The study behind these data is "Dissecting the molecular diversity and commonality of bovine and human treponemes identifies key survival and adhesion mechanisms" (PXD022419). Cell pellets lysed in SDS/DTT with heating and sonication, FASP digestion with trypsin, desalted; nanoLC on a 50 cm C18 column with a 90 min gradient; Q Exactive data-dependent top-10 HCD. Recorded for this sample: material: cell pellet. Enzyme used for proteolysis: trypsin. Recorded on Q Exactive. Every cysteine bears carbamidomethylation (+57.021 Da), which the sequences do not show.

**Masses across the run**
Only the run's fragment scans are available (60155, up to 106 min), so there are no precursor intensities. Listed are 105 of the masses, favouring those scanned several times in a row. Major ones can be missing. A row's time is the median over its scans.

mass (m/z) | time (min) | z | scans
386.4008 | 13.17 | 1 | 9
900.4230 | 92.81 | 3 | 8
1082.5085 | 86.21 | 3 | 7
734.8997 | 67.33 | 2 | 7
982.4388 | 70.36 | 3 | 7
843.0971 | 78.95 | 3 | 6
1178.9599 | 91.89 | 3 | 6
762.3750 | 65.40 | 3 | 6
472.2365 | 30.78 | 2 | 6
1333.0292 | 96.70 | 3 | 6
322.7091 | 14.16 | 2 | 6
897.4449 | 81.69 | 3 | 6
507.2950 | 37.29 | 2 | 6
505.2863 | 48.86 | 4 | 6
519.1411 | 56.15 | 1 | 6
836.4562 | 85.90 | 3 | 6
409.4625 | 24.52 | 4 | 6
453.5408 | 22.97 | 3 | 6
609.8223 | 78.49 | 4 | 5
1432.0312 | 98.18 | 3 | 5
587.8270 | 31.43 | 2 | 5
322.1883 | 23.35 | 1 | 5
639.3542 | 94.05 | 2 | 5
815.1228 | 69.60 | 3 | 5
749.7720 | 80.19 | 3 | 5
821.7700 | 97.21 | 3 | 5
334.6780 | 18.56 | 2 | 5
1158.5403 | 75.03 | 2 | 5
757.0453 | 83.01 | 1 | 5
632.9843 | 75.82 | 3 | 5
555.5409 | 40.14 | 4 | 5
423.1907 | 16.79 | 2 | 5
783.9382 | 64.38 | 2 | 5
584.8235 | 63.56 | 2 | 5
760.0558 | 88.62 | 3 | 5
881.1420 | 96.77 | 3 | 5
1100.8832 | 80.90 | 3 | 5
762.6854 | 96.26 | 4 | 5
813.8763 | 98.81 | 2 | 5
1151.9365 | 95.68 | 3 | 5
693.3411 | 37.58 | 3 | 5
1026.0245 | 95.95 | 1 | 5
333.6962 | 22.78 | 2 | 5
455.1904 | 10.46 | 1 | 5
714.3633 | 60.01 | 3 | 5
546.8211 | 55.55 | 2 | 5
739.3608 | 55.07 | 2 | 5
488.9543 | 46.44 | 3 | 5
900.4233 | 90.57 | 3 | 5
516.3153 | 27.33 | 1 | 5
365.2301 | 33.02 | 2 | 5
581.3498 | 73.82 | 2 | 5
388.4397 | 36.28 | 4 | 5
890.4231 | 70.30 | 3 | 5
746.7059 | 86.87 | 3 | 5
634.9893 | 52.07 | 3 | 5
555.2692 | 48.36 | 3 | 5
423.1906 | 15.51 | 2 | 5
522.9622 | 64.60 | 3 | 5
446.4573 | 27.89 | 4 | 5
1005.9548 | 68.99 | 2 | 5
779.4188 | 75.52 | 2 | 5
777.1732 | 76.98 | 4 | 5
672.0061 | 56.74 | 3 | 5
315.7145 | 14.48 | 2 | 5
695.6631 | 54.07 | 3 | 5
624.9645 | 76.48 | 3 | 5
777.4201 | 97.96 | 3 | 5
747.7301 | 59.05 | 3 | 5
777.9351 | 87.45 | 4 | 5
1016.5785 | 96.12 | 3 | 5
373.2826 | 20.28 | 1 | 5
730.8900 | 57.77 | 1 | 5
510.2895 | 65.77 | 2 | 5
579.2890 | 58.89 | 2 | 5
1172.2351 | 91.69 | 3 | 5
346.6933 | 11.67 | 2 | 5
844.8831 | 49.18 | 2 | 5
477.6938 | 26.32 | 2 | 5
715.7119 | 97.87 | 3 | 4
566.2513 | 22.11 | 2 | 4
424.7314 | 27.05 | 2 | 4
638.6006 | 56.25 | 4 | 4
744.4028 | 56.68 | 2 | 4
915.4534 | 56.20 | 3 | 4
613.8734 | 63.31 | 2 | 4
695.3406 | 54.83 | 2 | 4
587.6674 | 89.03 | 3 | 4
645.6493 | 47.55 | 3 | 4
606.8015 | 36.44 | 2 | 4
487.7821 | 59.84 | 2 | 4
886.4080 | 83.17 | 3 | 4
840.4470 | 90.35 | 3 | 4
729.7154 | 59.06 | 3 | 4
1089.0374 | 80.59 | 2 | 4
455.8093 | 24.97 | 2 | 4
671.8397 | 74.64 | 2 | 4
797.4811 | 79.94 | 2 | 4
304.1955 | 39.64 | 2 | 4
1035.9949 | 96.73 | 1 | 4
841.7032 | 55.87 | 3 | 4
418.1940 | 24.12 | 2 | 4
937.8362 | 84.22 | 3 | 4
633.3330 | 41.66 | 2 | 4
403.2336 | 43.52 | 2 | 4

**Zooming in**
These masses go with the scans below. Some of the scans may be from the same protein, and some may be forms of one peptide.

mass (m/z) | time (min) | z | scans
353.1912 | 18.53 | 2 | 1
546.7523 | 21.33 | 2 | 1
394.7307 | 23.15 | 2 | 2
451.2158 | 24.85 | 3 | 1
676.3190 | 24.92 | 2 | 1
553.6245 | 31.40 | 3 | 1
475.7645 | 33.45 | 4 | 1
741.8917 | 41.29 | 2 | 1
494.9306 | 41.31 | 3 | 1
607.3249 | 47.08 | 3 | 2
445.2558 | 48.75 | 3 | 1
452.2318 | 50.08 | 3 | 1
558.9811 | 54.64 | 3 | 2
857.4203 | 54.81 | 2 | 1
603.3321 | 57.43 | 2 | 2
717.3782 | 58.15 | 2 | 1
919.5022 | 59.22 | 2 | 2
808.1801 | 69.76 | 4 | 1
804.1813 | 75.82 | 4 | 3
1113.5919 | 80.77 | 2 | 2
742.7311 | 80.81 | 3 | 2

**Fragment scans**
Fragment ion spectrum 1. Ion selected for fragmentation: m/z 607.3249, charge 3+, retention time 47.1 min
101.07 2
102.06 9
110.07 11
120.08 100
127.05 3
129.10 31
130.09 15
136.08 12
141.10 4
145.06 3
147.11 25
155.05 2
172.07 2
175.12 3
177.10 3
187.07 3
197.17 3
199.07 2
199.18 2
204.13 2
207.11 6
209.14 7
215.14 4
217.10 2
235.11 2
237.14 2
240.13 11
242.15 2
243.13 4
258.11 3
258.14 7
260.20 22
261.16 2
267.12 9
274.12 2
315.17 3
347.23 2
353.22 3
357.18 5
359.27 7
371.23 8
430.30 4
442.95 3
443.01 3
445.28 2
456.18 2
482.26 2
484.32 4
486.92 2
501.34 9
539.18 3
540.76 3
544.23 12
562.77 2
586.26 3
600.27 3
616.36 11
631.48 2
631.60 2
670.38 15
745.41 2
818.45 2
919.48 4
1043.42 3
Likeliest peptide: KEILEGFSGNEDAAVIK, strong, 90%
Fragment matches: 147.11 (y1 +K), 260.20 (y2 +I), 359.27 (y3 +V), 430.30 (y4 +A), 501.34 (y5 +A), 616.36 (y6 +D), 745.41 (y7 +E), 258.14 (b2 +KE), 371.23 (b3 +I), 484.32 (b4 +L), 670.38 (b6 +EG), 129.10 (y1-H2O), 130.09 (y1-NH3), 240.13 (b2-H2O), 353.22 (b3-H2O), 127.05 (SG-H2O internal), 145.06 (SG internal), 172.07 (GN internal), 187.07 (EG internal), 207.11 (FS-CO internal), 215.14 (EI-CO internal), 217.10 (FS-H2O internal), 235.11 (FS internal), 242.15 (AAV internal), 243.13 (EI internal), 258.11 (DAA internal), 357.18 (DAAV internal), 102.06 (imm(E)), 120.08 (imm(F))

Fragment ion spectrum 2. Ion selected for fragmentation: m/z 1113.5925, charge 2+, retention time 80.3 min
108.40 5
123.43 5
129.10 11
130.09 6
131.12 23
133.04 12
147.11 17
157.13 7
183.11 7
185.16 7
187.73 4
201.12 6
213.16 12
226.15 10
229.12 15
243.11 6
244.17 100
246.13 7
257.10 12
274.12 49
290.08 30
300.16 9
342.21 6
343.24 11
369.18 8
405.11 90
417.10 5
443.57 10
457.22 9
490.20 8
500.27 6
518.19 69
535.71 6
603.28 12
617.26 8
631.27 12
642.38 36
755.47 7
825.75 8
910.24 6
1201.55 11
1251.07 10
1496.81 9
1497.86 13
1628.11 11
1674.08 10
Likeliest peptide: LCEDLVGNAIDASIIGEIVPK, strong, 90%
Fragment matches: 147.11 (y1 +K), 244.17 (y2 +P), 343.24 (y3 +V), 642.38 (y6 +GEI), 755.47 (y7 +I), 1496.81 (y15), 274.12 (b2 +LC), 518.19 (b4 +ED), 631.27 (b5 +L), 129.10 (y1-H2O), 130.09 (y1-NH3), 226.15 (y2-H2O), 246.13 (a2), 490.20 (a4), 603.28 (a5), 183.11 (SI-H2O internal), 185.16 (LV-CO internal), 201.12 (SI internal), 213.16 (LV internal), 229.12 (DL internal), 243.11 (GNA internal), 290.08 (CE internal), 300.16 (AID internal), 405.11 (CED internal), 133.04 (imm(C(cam)))

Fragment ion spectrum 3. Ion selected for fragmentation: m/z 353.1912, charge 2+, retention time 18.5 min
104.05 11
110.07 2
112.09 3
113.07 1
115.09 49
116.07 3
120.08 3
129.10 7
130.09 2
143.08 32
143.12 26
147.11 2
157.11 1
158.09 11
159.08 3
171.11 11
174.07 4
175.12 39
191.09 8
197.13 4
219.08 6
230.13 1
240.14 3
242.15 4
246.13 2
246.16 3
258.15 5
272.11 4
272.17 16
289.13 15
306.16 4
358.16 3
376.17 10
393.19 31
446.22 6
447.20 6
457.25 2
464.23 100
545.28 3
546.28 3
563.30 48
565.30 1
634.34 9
Likeliest peptide: AAVASMR, very strong, 99%
Fragment matches: 175.12 (y1 +R), 306.16 (y2 +M), 393.19 (y3 +S), 464.23 (y4 +A), 563.30 (y5 +V), 634.34 (y6 +A), 143.08 (b2 +AA), 242.15 (b3 +V), 157.11 (y1-H2O), 158.09 (y1-NH3), 289.13 (y2-NH3), 376.17 (y3-NH3), 446.22 (y4-H2O), 447.20 (y4-NH3), 545.28 (y5-H2O), 546.28 (y5-NH3), 115.09 (a2), 143.12 (AV-CO internal), 159.08 (AS internal), 171.11 (AV internal), 191.09 (SM-CO internal), 219.08 (SM internal), 240.14 (VAS-H2O internal), 258.15 (VAS internal), 104.05 (imm(M)), 112.09 (imm(R-NH3))

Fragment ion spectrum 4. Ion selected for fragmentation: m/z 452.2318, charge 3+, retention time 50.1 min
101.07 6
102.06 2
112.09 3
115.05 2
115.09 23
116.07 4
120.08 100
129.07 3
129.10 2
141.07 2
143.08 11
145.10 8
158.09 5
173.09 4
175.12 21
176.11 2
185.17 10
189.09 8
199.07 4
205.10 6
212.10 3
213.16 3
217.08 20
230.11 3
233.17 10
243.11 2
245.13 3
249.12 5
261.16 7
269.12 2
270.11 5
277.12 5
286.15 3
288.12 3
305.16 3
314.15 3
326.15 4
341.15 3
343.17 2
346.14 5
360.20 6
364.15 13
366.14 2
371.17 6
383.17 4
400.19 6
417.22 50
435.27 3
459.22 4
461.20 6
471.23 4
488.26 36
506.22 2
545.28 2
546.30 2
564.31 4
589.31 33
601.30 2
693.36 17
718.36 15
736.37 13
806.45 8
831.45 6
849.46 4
Likeliest peptide: AASEFLFTAGGQR, very strong, 99%
Fragment matches: 175.12 (y1 +R), 360.20 (y3 +GQ), 417.22 (y4 +G), 488.26 (y5 +A), 589.31 (y6 +T), 736.37 (y7 +F), 849.46 (y8 +L), 143.08 (b2 +AA), 230.11 (b3 +S), 506.22 (b5 +EF), 158.09 (y1-NH3), 286.15 (y2-NH3), 343.17 (y3-NH3), 400.19 (y4-NH3), 471.23 (y5-NH3), 718.36 (y7-H2O), 831.45 (y8-H2O), 212.10 (b3-H2O), 341.15 (b4-H2O), 601.30 (b6-H2O), 115.09 (a2), 115.05 (GG internal), 129.07 (AG internal), 145.10 (TA-CO internal), 173.09 (TA internal), 189.09 (SE-CO internal), 199.07 (SE-H2O internal), 217.08 (SE internal), 233.17 (FL-CO internal), 243.11 (GGQ internal), 249.12 (FT internal), 261.16 (FL internal), 270.11 (ASE-H2O internal), 277.12 (EF internal), 288.12 (ASE internal), 314.15 (AGGQ internal), 346.14 (SEF-H2O internal), 364.15 (SEF internal), 101.07 (imm(Q)), 102.06 (imm(E)), 112.09 (imm(R-NH3)), 120.08 (imm(F))

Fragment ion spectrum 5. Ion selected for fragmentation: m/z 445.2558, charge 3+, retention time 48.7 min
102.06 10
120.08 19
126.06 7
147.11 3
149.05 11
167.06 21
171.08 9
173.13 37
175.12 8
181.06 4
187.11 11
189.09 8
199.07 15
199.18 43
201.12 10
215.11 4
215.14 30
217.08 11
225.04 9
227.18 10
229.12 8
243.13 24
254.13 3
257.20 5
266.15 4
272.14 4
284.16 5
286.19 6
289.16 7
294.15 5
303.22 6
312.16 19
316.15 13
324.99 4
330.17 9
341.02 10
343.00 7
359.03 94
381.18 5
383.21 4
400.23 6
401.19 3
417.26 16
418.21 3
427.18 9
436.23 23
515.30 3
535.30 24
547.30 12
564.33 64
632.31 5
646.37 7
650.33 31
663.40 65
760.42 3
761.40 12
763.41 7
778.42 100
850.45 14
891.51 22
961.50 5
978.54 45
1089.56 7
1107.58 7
Likeliest peptide: ILESIDVFNRK, very strong, 99%
Fragment matches: 147.11 (y1 +K), 303.22 (y2 +R), 417.26 (y3 +N), 564.33 (y4 +F), 663.40 (y5 +V), 778.42 (y6 +D), 891.51 (y7 +I), 978.54 (y8 +S), 1107.58 (y9 +E), 227.18 (b2 +IL), 286.19 (y2-NH3), 400.23 (y3-NH3), 547.30 (y4-NH3), 646.37 (y5-NH3), 760.42 (y6-H2O), 761.40 (y6-NH3), 199.18 (a2), 173.13 (SI-CO internal), 189.09 (ES-CO internal), 199.07 (ES-H2O internal), 201.12 (SI internal), 215.14 (LE-CO internal), 217.08 (ES internal), 229.12 (ID internal), 243.13 (LE internal), 312.16 (LES-H2O internal), 316.15 (SID internal), 330.17 (LES internal), 102.06 (imm(E)), 120.08 (imm(F))

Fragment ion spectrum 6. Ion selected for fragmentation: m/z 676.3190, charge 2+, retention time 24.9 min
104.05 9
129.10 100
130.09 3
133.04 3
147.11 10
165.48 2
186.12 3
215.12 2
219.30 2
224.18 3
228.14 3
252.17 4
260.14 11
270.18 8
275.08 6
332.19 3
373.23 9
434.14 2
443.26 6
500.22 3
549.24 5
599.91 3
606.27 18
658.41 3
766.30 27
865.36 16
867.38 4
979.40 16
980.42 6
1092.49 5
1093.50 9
Likeliest peptide: MKLNVCGGCNAK, very strong, 99%
Fragment matches: 147.11 (y1 +K), 332.19 (y3 +NA), 549.24 (y5 +GC), 606.27 (y6 +G), 766.30 (y7 +C), 865.36 (y8 +V), 979.40 (y9 +N), 1092.49 (y10 +L), 260.14 (b2 +MK), 373.23 (b3 +L), 129.10 (y1-H2O), 130.09 (y1-NH3), 228.14 (LN internal), 275.08 (CN internal), 104.05 (imm(M)), 133.04 (imm(C(cam)))

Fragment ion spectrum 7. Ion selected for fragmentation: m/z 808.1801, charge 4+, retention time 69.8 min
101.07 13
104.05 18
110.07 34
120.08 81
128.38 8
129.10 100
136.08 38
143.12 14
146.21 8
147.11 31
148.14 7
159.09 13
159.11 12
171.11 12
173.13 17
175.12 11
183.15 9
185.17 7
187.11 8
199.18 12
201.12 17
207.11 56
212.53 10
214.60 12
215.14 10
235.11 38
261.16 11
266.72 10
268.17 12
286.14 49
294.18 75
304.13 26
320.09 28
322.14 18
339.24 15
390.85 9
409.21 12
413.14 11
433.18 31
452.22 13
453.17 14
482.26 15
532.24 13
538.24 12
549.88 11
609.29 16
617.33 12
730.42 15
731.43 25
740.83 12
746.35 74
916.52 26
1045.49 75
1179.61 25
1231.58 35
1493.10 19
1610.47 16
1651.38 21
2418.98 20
Likeliest peptide: IGDM[+15.9949]LVLTKPLGVGLLSSGMSVGEIHAEDFK, moderate, 80%; else IGDMLVLTKPLGVGLLSSGM[+15.9949]SVGEIHAEDFK, very weak, 5%
Too few site-determining ions to place the modification firmly.
Fragment matches, assuming the first: 147.11 (y1 +K), 294.18 (y2 +F), 409.21 (y3 +D), 538.24 (y4 +E), 609.29 (y5 +A), 746.35 (y6 +H), 1045.49 (y9 +GEI), 1231.58 (y11 +SV), 171.11 (b2 +IG), 286.14 (b3 +D), 433.18 (b4 +M[+15.9949]), 129.10 (y1-H2O), 482.26 (b5-CH4SO), 143.12 (a2), 159.11 (SV-CO internal), 173.13 (LS-CO internal), 187.11 (SV internal), 201.12 (LS internal), 215.14 (LT internal), 268.17 (PLG internal), 320.09 (GDM[+15.9949] internal), 339.24 (KPL internal), 453.17 (HAED internal), 104.05 (imm(M)), 110.07 (imm(H)), 120.08 (imm(F))

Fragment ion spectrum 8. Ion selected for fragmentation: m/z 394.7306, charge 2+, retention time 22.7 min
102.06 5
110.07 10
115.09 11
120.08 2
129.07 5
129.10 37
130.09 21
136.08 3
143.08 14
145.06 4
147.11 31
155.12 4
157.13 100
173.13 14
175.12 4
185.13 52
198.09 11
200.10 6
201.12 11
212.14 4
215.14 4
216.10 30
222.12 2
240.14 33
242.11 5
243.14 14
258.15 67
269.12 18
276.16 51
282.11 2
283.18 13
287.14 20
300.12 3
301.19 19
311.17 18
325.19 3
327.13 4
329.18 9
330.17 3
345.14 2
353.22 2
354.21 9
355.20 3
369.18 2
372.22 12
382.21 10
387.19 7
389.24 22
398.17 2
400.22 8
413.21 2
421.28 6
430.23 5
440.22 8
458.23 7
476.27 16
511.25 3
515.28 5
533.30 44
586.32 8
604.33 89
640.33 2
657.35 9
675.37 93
Likeliest peptide: IAAGSLEK, very strong, 99%
Fragment matches: 147.11 (y1 +K), 276.16 (y2 +E), 389.24 (y3 +L), 476.27 (y4 +S), 533.30 (y5 +G), 604.33 (y6 +A), 675.37 (y7 +A), 185.13 (b2 +IA), 400.22 (b5 +AGS), 129.10 (y1-H2O), 130.09 (y1-NH3), 258.15 (y2-H2O), 515.28 (y5-H2O), 586.32 (y6-H2O), 657.35 (y7-H2O), 329.18 (y7-H2O++), 382.21 (b5-H2O), 157.13 (a2), 372.22 (a5), 115.09 (AA-CO internal), 129.07 (AG internal), 143.08 (AA internal), 145.06 (GS internal), 173.13 (SL-CO internal), 198.09 (AGS-H2O internal), 200.10 (AAG internal), 201.12 (SL internal), 215.14 (LE-CO internal), 216.10 (AGS internal), 243.14 (LE internal), 287.14 (AAGS internal), 330.17 (SLE internal), 387.19 (GSLE internal), 102.06 (imm(E))

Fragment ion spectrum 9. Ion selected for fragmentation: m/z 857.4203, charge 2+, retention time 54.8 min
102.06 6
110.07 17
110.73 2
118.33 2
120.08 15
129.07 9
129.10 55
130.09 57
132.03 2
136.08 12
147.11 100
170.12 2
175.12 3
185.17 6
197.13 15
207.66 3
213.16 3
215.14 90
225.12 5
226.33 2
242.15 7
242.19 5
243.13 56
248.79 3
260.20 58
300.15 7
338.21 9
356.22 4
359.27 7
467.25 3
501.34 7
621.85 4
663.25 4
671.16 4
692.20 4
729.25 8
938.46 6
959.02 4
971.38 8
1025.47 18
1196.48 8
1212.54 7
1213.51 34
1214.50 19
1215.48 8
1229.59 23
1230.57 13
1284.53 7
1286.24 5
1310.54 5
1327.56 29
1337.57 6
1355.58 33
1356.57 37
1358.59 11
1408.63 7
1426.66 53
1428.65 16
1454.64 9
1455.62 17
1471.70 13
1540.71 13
Against scan 1, this peptide measures about 106.13 Da lighter. The peaks in common include scan 1's y1, y2, y3 and y5.
Likeliest peptide: EILEGFSGNEDAAVIK with a sodium ion in place of a proton (+21.982 Da) (unlocalised), strong, 90%
Fragment matches: 147.11 (y1 +K), 260.20 (y2 +I), 359.27 (y3 +V), 501.34 (y5 +AA), 938.46 (y9), 1229.59 (y12 +GFS), 1471.70 (y14 +LE), 243.13 (b2 +EI), 356.22 (b3 +L), 1213.51 (b11), 1284.53 (b12 +A), 1355.58 (b13 +A), 1454.64 (b14 +V), 129.10 (y1-H2O), 130.09 (y1-NH3), 242.19 (y2-H2O), 1212.54 (y12-NH3), 225.12 (b2-H2O), 338.21 (b3-H2O), 467.25 (b4-H2O), 1196.48 (b11-NH3), 1337.57 (b13-H2O), 102.06 (a1), 215.14 (a2), 185.17 (VI-CO internal), 213.16 (VI internal), 242.15 (AAV internal), 300.15 (LEG internal), 120.08 (imm(F)), 1356.57 (b13 isotope)

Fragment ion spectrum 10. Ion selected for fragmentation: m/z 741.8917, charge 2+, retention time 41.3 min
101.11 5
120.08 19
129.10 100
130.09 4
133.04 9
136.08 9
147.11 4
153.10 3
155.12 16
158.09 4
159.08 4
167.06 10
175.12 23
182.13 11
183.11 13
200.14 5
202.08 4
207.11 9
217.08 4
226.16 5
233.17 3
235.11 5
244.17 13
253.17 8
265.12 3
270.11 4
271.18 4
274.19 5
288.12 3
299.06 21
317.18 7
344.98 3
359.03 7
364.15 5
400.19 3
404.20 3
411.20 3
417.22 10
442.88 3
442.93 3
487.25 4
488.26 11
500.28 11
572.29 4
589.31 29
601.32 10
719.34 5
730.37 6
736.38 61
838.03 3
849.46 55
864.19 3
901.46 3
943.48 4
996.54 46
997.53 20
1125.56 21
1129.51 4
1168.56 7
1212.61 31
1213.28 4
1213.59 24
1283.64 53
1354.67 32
Against scan 4, the neutral mass is about 128.10 Da heavier. The peaks in common include that scan's y1, y4, y5, y6, y7 and y8. Moved by the same mass: scan 4's b2 to 271.18 (b3 here).
Likeliest peptide: KAASEFLFTAGGQR, very strong, 99%
Fragment matches: 175.12 (y1 +R), 417.22 (y4 +GGQ), 488.26 (y5 +A), 589.31 (y6 +T), 736.38 (y7 +F), 849.46 (y8 +L), 996.54 (y9 +F), 1125.56 (y10 +E), 1212.61 (y11 +S), 1283.64 (y12 +A), 1354.67 (y13 +A), 200.14 (b2 +KA), 271.18 (b3 +A), 487.25 (b5 +SE), 158.09 (y1-NH3), 400.19 (y4-NH3), 572.29 (y6-NH3), 719.34 (y7-NH3), 182.13 (b2-H2O), 183.11 (b2-NH3), 253.17 (b3-H2O), 730.37 (b7-NH3), 101.11 (a1), 159.08 (AS internal), 217.08 (SE internal), 270.11 (ASE-H2O internal), 288.12 (ASE internal), 364.15 (SEF internal), 120.08 (imm(F))

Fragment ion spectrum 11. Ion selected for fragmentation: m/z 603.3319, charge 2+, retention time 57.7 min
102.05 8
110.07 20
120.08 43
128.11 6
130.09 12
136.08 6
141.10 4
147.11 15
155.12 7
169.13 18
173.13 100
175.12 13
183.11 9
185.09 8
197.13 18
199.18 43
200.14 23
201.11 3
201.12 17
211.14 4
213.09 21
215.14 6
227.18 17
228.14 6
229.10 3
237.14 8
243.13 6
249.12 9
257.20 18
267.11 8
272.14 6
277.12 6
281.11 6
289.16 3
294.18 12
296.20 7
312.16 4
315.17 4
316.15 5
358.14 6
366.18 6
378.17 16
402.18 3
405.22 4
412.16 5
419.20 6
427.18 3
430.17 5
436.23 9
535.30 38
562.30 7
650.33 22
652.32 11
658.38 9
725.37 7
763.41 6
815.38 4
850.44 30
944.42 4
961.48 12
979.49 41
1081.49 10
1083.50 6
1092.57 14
Against scan 5, the neutral mass is about 128.10 Da lighter. Shared peaks include scan 5's b2. Moved by the same mass: that scan's y2 to 175.12 (y1 here), y3 to 289.16 (y2 here), y4 to 436.23 (y3 here), y5 to 535.30 (y4 here), y6 to 650.33 (y5 here).
Likeliest peptide: ILESIDVFNR, very strong, 99%
Fragment matches: 175.12 (y1 +R), 289.16 (y2 +N), 436.23 (y3 +F), 535.30 (y4 +V), 650.33 (y5 +D), 763.41 (y6 +I), 850.44 (y7 +S), 979.49 (y8 +E), 1092.57 (y9 +L), 227.18 (b2 +IL), 272.14 (y2-NH3), 419.20 (y3-NH3), 961.48 (y8-H2O), 199.18 (a2), 316.15 (SID internal), 102.05 (imm(E)), 120.08 (imm(F))

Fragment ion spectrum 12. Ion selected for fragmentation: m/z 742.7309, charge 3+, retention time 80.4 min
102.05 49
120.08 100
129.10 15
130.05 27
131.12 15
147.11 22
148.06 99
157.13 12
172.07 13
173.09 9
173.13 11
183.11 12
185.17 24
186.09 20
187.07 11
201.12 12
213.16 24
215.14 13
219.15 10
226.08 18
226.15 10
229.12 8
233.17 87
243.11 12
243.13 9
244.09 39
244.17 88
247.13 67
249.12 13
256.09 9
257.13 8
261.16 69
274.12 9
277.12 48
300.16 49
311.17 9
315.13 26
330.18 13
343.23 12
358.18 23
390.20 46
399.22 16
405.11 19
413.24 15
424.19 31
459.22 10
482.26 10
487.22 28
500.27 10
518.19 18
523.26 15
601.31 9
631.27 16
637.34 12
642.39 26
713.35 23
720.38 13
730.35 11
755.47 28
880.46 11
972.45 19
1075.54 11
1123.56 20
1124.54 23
Same neutral mass as scan 2, in a different charge state and at about the same time. Shared peaks include that scan's b2, b4, b5, y1, y2, y3, y6 and y7.
Likeliest peptide: LCEDLVGNAIDASIIGEIVPK, very strong, 99%
Fragment matches: 147.11 (y1 +K), 244.17 (y2 +P), 343.23 (y3 +V), 642.39 (y6 +GEI), 755.47 (y7 +I), 274.12 (b2 +LC), 518.19 (b4 +ED), 631.27 (b5 +L), 730.35 (b6 +V), 972.45 (b9 +GNA), 129.10 (y1-H2O), 226.15 (y2-H2O)

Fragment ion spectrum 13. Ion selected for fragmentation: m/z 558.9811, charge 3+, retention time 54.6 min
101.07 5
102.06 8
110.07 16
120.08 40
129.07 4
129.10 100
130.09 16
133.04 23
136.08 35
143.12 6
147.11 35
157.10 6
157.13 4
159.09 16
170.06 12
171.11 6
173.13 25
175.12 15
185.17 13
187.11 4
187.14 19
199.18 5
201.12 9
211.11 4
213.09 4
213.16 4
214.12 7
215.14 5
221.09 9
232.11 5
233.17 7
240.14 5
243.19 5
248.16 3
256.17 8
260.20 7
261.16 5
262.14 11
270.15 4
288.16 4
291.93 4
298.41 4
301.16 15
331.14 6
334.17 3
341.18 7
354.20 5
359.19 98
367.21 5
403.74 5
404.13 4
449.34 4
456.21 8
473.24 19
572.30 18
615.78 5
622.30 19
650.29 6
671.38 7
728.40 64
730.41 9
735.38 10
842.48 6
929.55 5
Likeliest peptide: IKYGLCVLGVVNPDK, very strong, 99%
Fragment matches: 147.11 (y1 +K), 262.14 (y2 +D), 359.19 (y3 +P), 473.24 (y4 +N), 572.30 (y5 +V), 671.38 (y6 +V), 728.40 (y7 +G), 735.38 (b6), 129.10 (y1-H2O), 130.09 (y1-NH3), 341.18 (y3-H2O), 456.21 (y4-NH3), 256.17 (GVV internal), 331.14 (GLC internal), 334.17 (YGL internal), 133.04 (imm(C(cam))), 136.08 (imm(Y))

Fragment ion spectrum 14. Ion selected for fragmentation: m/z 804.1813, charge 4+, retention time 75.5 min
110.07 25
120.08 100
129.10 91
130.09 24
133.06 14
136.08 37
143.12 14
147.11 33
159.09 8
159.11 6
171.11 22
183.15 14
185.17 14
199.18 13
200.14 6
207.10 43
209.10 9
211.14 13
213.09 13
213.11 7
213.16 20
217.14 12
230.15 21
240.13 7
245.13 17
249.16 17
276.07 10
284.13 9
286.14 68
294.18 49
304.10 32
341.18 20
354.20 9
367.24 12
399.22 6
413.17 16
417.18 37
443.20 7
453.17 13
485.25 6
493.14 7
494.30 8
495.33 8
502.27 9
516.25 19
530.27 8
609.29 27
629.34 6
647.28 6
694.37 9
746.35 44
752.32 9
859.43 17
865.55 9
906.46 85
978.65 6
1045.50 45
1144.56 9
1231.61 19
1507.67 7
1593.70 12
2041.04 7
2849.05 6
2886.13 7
Likeliest peptide: IGDMLVLTKPLGVGLLSSGMSVGEIHAEDFK, strong, 90%
Fragment matches: 147.11 (y1 +K), 294.18 (y2 +F), 609.29 (y5 +AED), 746.35 (y6 +H), 859.43 (y7 +I), 1045.50 (y9 +GE), 1144.56 (y10 +V), 1231.61 (y11 +S), 1593.70 (y15), 171.11 (b2 +IG), 286.14 (b3 +D), 417.18 (b4 +M), 530.27 (b5 +L), 629.34 (b6 +V), 129.10 (y1-H2O), 130.09 (y1-NH3), 143.12 (a2), 502.27 (a5), 183.15 (PL-CO internal), 185.17 (LV-CO internal), 209.10 (HA internal), 211.14 (PL internal), 213.16 (LV internal), 217.14 (ML-CO internal), 230.15 (TK internal), 245.13 (ML internal), 304.10 (GDM internal), 367.24 (PLGV internal), 399.22 (VGEI internal), 453.17 (HAED internal), 110.07 (imm(H)), 120.08 (imm(F))

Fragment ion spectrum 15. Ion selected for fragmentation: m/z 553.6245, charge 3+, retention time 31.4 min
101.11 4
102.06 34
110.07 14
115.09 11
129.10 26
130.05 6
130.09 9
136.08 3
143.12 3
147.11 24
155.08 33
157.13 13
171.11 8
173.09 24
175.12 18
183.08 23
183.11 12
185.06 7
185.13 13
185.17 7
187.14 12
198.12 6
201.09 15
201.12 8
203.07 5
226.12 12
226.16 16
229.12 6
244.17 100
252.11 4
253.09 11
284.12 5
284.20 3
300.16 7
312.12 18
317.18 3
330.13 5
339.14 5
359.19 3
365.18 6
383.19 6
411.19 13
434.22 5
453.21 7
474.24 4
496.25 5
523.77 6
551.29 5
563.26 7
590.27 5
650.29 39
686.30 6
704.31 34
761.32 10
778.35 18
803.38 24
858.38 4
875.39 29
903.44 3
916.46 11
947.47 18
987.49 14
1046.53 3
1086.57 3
Likeliest peptide: EAEVALVGGHSIHDPK, very strong, 99%
Fragment matches: 147.11 (y1 +K), 244.17 (y2 +P), 359.19 (y3 +D), 496.25 (y4 +H), 947.47 (y9), 474.24 (y9++), 1046.53 (y10 +V), 523.77 (y10++), 201.09 (b2 +EA), 330.13 (b3 +E), 129.10 (y1-H2O), 130.09 (y1-NH3), 226.16 (y2-H2O), 183.08 (b2-H2O), 312.12 (b3-H2O), 411.19 (b4-H2O), 102.06 (a1), 173.09 (a2), 252.11 (GGH internal), 284.20 (VAL internal), 300.16 (AEV internal), 339.14 (GGHS internal), 453.21 (SIHD internal), 101.11 (imm(K)), 110.07 (imm(H))

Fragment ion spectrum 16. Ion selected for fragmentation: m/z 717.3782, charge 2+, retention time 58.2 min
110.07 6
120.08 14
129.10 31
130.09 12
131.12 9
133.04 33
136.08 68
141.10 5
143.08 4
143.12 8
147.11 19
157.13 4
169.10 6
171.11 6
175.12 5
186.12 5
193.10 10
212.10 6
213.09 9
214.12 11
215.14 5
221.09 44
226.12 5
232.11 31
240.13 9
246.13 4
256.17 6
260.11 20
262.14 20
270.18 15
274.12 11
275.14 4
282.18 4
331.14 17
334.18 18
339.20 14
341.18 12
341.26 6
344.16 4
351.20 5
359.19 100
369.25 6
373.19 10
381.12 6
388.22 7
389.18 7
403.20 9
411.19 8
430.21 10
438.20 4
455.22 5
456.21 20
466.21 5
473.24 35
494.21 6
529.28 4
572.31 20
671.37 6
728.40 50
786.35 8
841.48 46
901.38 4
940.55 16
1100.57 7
Against scan 13, the neutral mass is about 241.18 Da lighter. Shared peaks include scan 13's y1, y2, y3, y4, y5, y6 and y7. Shifted by that mass: that scan's b6 to 494.21 (b4 here).
Likeliest peptide: YGLCVLGVVNPDK, very strong, 99%
Fragment matches: 147.11 (y1 +K), 262.14 (y2 +D), 359.19 (y3 +P), 473.24 (y4 +N), 572.31 (y5 +V), 671.37 (y6 +V), 728.40 (y7 +G), 841.48 (y8 +L), 940.55 (y9 +V), 1100.57 (y10 +C), 221.09 (b2 +YG), 334.18 (b3 +L), 494.21 (b4 +C), 129.10 (y1-H2O), 130.09 (y1-NH3), 341.18 (y3-H2O), 455.22 (y4-H2O), 456.21 (y4-NH3), 193.10 (a2), 466.21 (a4), 143.12 (GL-CO internal), 171.11 (GL internal), 186.12 (VN-CO internal), 212.10 (NP internal), 213.09 (PD internal), 214.12 (VN internal), 232.11 (CV-CO internal), 246.13 (LC-CO internal), 256.17 (GVV internal), 260.11 (CV internal), 270.18 (VLG internal), 274.12 (LC internal), 331.14 (GLC internal), 369.25 (VLGV internal), 373.19 (LCV internal), 430.21 (GLCV internal), 133.04 (imm(C(cam))), 136.08 (imm(Y))

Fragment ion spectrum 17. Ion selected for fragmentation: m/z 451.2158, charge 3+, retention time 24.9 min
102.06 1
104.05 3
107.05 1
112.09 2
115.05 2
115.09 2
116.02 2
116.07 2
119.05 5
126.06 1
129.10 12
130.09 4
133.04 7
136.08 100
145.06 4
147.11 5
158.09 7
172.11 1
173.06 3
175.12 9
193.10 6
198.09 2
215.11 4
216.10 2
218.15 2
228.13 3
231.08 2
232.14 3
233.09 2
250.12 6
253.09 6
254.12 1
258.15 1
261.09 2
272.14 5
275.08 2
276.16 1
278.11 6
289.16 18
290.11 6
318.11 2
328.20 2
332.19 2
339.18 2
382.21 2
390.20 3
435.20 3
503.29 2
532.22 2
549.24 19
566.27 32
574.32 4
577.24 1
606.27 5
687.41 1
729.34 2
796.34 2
The same neutral mass as scan 6, at another charge and at about the same time. Shared peaks include scan 6's y1, y3, y5 and y6.
Likeliest peptide: MKLNVCGGCNAK, strong, 90%
Fragment matches: 147.11 (y1 +K), 218.15 (y2 +A), 332.19 (y3 +N), 549.24 (y5 +GC), 606.27 (y6 +G), 129.10 (y1-H2O), 130.09 (y1-NH3), 532.22 (y5-NH3), 104.05 (imm(M)), 133.04 (imm(C(cam)))

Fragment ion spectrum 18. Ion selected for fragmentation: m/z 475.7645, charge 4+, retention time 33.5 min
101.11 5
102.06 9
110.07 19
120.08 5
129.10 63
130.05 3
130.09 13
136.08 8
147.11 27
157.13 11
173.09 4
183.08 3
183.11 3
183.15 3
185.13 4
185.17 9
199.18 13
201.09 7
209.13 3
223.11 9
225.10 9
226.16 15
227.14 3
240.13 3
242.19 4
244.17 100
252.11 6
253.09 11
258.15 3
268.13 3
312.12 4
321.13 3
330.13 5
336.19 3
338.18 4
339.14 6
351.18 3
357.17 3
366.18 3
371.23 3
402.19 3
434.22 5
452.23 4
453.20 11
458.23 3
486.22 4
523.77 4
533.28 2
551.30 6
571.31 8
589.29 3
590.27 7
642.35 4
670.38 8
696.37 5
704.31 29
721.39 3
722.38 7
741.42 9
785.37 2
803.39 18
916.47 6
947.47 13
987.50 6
Compared with scan 15, this peptide measures about 241.18 Da heavier. The peaks in common include scan 15's y1, y2, y9 and y10++. Moved by the same mass: scan 15's b3 to 571.31 (b5 here).
Likeliest peptide: LKEAEVALVGGHSIHDPK, very strong, 99%
Fragment matches: 147.11 (y1 +K), 244.17 (y2 +P), 696.37 (y6), 947.47 (y9 +GGH), 523.77 (y10++ +V), 242.19 (b2 +LK), 371.23 (b3 +E), 571.31 (b5 +AE), 670.38 (b6 +V), 741.42 (b7 +A), 129.10 (y1-H2O), 130.09 (y1-NH3), 226.16 (y2-H2O), 227.14 (y2-NH3), 252.11 (GGH internal), 312.12 (EAE-H2O internal), 330.13 (EAE internal), 338.18 (HSI internal), 339.14 (GGHS internal), 351.18 (VGGH internal), 366.18 (IHD internal), 458.23 (KEAE internal), 101.11 (imm(K)), 102.06 (imm(E)), 110.07 (imm(H))

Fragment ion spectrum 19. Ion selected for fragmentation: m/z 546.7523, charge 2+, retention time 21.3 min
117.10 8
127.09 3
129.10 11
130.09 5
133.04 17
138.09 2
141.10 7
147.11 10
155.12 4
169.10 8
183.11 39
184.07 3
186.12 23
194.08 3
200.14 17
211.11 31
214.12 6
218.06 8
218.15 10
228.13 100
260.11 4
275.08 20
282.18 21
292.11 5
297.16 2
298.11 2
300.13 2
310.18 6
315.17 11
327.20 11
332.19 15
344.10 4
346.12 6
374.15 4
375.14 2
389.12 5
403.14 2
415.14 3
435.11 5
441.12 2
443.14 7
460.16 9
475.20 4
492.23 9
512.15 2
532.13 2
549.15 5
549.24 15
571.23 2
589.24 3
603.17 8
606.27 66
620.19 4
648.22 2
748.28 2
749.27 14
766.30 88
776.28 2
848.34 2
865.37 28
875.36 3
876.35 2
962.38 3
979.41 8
Relative to scan 6, the neutral mass is about 259.13 Da lighter. Shared peaks include scan 6's y1, y3, y5, y6, y7, y8 and y9.
Likeliest peptide: LNVCGGCNAK, very strong, 99%
Fragment matches: 147.11 (y1 +K), 218.15 (y2 +A), 332.19 (y3 +N), 492.23 (y4 +C), 549.24 (y5 +G), 606.27 (y6 +G), 766.30 (y7 +C), 865.37 (y8 +V), 979.41 (y9 +N), 228.13 (b2 +LN), 327.20 (b3 +V), 875.36 (b8), 129.10 (y1-H2O), 130.09 (y1-NH3), 315.17 (y3-NH3), 475.20 (y4-NH3), 589.24 (y6-NH3), 749.27 (y7-NH3), 375.14 (y7-NH3++), 848.34 (y8-NH3), 962.38 (y9-NH3), 211.11 (b2-NH3), 310.18 (b3-NH3), 200.14 (a2), 186.12 (NV-CO internal), 214.12 (NV internal), 218.06 (CG internal), 260.11 (VC internal), 275.08 (CN internal), 346.12 (CNA internal), 374.15 (NVC internal), 389.12 (GGCN internal), 403.14 (GCNA internal), 435.11 (CGGC internal), 133.04 (imm(C(cam)))

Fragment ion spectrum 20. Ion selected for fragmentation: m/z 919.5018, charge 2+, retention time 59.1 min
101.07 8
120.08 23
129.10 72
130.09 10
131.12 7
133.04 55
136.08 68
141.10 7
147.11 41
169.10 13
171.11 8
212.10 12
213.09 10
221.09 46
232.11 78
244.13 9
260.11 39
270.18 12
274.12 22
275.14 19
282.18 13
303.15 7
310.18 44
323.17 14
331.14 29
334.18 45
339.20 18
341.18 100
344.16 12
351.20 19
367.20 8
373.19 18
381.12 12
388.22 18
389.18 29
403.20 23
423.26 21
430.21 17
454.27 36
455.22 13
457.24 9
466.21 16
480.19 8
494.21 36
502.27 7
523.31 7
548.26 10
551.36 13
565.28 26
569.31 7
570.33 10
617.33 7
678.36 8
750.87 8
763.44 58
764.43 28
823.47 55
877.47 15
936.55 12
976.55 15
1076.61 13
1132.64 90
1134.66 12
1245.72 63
Relative to scan 16, this peptide measures about 404.25 Da heavier. Recurring here: scan 16's b2, b3, b4 and y1. Shifted by that mass: scan 16's y3 to 763.44 (y6 here), y4 to 877.47 (y7 here), y5 to 976.55 (y8 here), y7 to 1132.64 (y10 here), y8 to 1245.72 (y11 here).
Likeliest peptide: YGLCVLGVVNPDKIYK, very strong, 99%
Fragment matches: 147.11 (y1 +K), 310.18 (y2 +Y), 423.26 (y3 +I), 551.36 (y4 +K), 763.44 (y6 +PD), 877.47 (y7 +N), 976.55 (y8 +V), 1132.64 (y10 +GV), 1245.72 (y11 +L), 221.09 (b2 +YG), 334.18 (b3 +L), 494.21 (b4 +C), 129.10 (y1-H2O), 130.09 (y1-NH3), 270.18 (VLG internal), 331.14 (GLC internal), 341.18 (PDK internal), 373.19 (LCV internal), 430.21 (GLCV internal), 454.27 (PDKI internal), 617.33 (PDKIY internal), 133.04 (imm(C(cam))), 136.08 (imm(Y))

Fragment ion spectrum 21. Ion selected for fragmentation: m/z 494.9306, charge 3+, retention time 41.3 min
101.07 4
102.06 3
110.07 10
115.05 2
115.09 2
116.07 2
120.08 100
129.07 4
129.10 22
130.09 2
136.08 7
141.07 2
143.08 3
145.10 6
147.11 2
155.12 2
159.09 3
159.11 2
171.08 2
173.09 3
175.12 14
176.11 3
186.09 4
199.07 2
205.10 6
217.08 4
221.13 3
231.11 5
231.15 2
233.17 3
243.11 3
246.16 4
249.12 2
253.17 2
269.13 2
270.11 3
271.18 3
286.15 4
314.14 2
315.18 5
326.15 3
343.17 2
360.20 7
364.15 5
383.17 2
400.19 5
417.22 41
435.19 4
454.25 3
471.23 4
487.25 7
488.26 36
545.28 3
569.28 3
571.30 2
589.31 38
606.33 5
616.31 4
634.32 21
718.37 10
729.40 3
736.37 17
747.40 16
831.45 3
Same neutral mass as scan 10, at another charge and at about the same time. Recurring here: scan 10's b3, b5, y1, y4, y5, y6 and y7.
Likeliest peptide: KAASEFLFTAGGQR, very strong, 99%
Fragment matches: 175.12 (y1 +R), 360.20 (y3 +GQ), 417.22 (y4 +G), 488.26 (y5 +A), 589.31 (y6 +T), 736.37 (y7 +F), 271.18 (b3 +KAA), 487.25 (b5 +SE), 634.32 (b6 +F), 747.40 (b7 +L), 286.15 (y2-NH3), 343.17 (y3-NH3), 400.19 (y4-NH3), 471.23 (y5-NH3), 571.30 (y6-H2O), 718.37 (y7-H2O), 831.45 (y8-H2O), 253.17 (b3-H2O), 616.31 (b6-H2O), 729.40 (b7-H2O), 606.33 (a6), 115.05 (GG internal), 115.09 (AA-CO internal), 129.07 (AG internal), 143.08 (AA internal), 145.10 (TA-CO internal), 173.09 (TA internal), 186.09 (GQ internal), 199.07 (SE-H2O internal), 217.08 (SE internal), 221.13 (FT-CO internal), 231.11 (FT-H2O internal), 243.11 (GGQ internal), 249.12 (FT internal), 364.15 (SEF internal), 101.07 (imm(Q)), 102.06 (imm(E)), 120.08 (imm(F))

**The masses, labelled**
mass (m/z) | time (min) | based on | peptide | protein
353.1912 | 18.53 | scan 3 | AAVASMR | selD
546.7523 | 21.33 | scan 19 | LNVCGGCNAK | selD
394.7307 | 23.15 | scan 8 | IAAGSLEK | selD
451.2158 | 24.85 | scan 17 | MKLNVCGGCNAK | selD
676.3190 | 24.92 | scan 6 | MKLNVCGGCNAK | selD
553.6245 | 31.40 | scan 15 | EAEVALVGGHSIHDPK | selD
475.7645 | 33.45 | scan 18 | LKEAEVALVGGHSIHDPK | selD
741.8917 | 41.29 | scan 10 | KAASEFLFTAGGQR | selD
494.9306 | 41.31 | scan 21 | KAASEFLFTAGGQR | selD
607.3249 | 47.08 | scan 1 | KEILEGFSGNEDAAVIK | selD
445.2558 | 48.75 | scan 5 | ILESIDVFNRK | selD
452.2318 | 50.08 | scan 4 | AASEFLFTAGGQR | selD
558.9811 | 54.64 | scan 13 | IKYGLCVLGVVNPDK | selD
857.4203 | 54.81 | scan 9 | EILEGFSGNEDAAVIK with a sodium ion in place of a proton (+21.982 Da) (unlocalised) | selD
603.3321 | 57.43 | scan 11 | ILESIDVFNR | selD
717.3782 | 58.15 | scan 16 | YGLCVLGVVNPDK | selD
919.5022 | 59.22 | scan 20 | YGLCVLGVVNPDKIYK | selD
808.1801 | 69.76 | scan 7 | IGDM[+15.9949]LVLTKPLGVGLLSSGMSVGEIHAEDFK (site uncertain) | selD
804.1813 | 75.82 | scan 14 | IGDMLVLTKPLGVGLLSSGMSVGEIHAEDFK | selD
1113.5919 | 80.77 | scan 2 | LCEDLVGNAIDASIIGEIVPK | selD
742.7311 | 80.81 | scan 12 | LCEDLVGNAIDASIIGEIVPK | selD

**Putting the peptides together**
- Scans 1, 2, 3, 4, 5, 6, 7, 8, 9, 10, 11, 12, 13, 14, 15, 16, 17, 18, 19, 20 and 21: 17 peptides of Selenide, water dikinase (selD, A0A0B7GWY0, Treponema phagedenis). These scans cover residues 1-47, 119-154, 160-197, 250-263 and 306-326 of its 334 residues.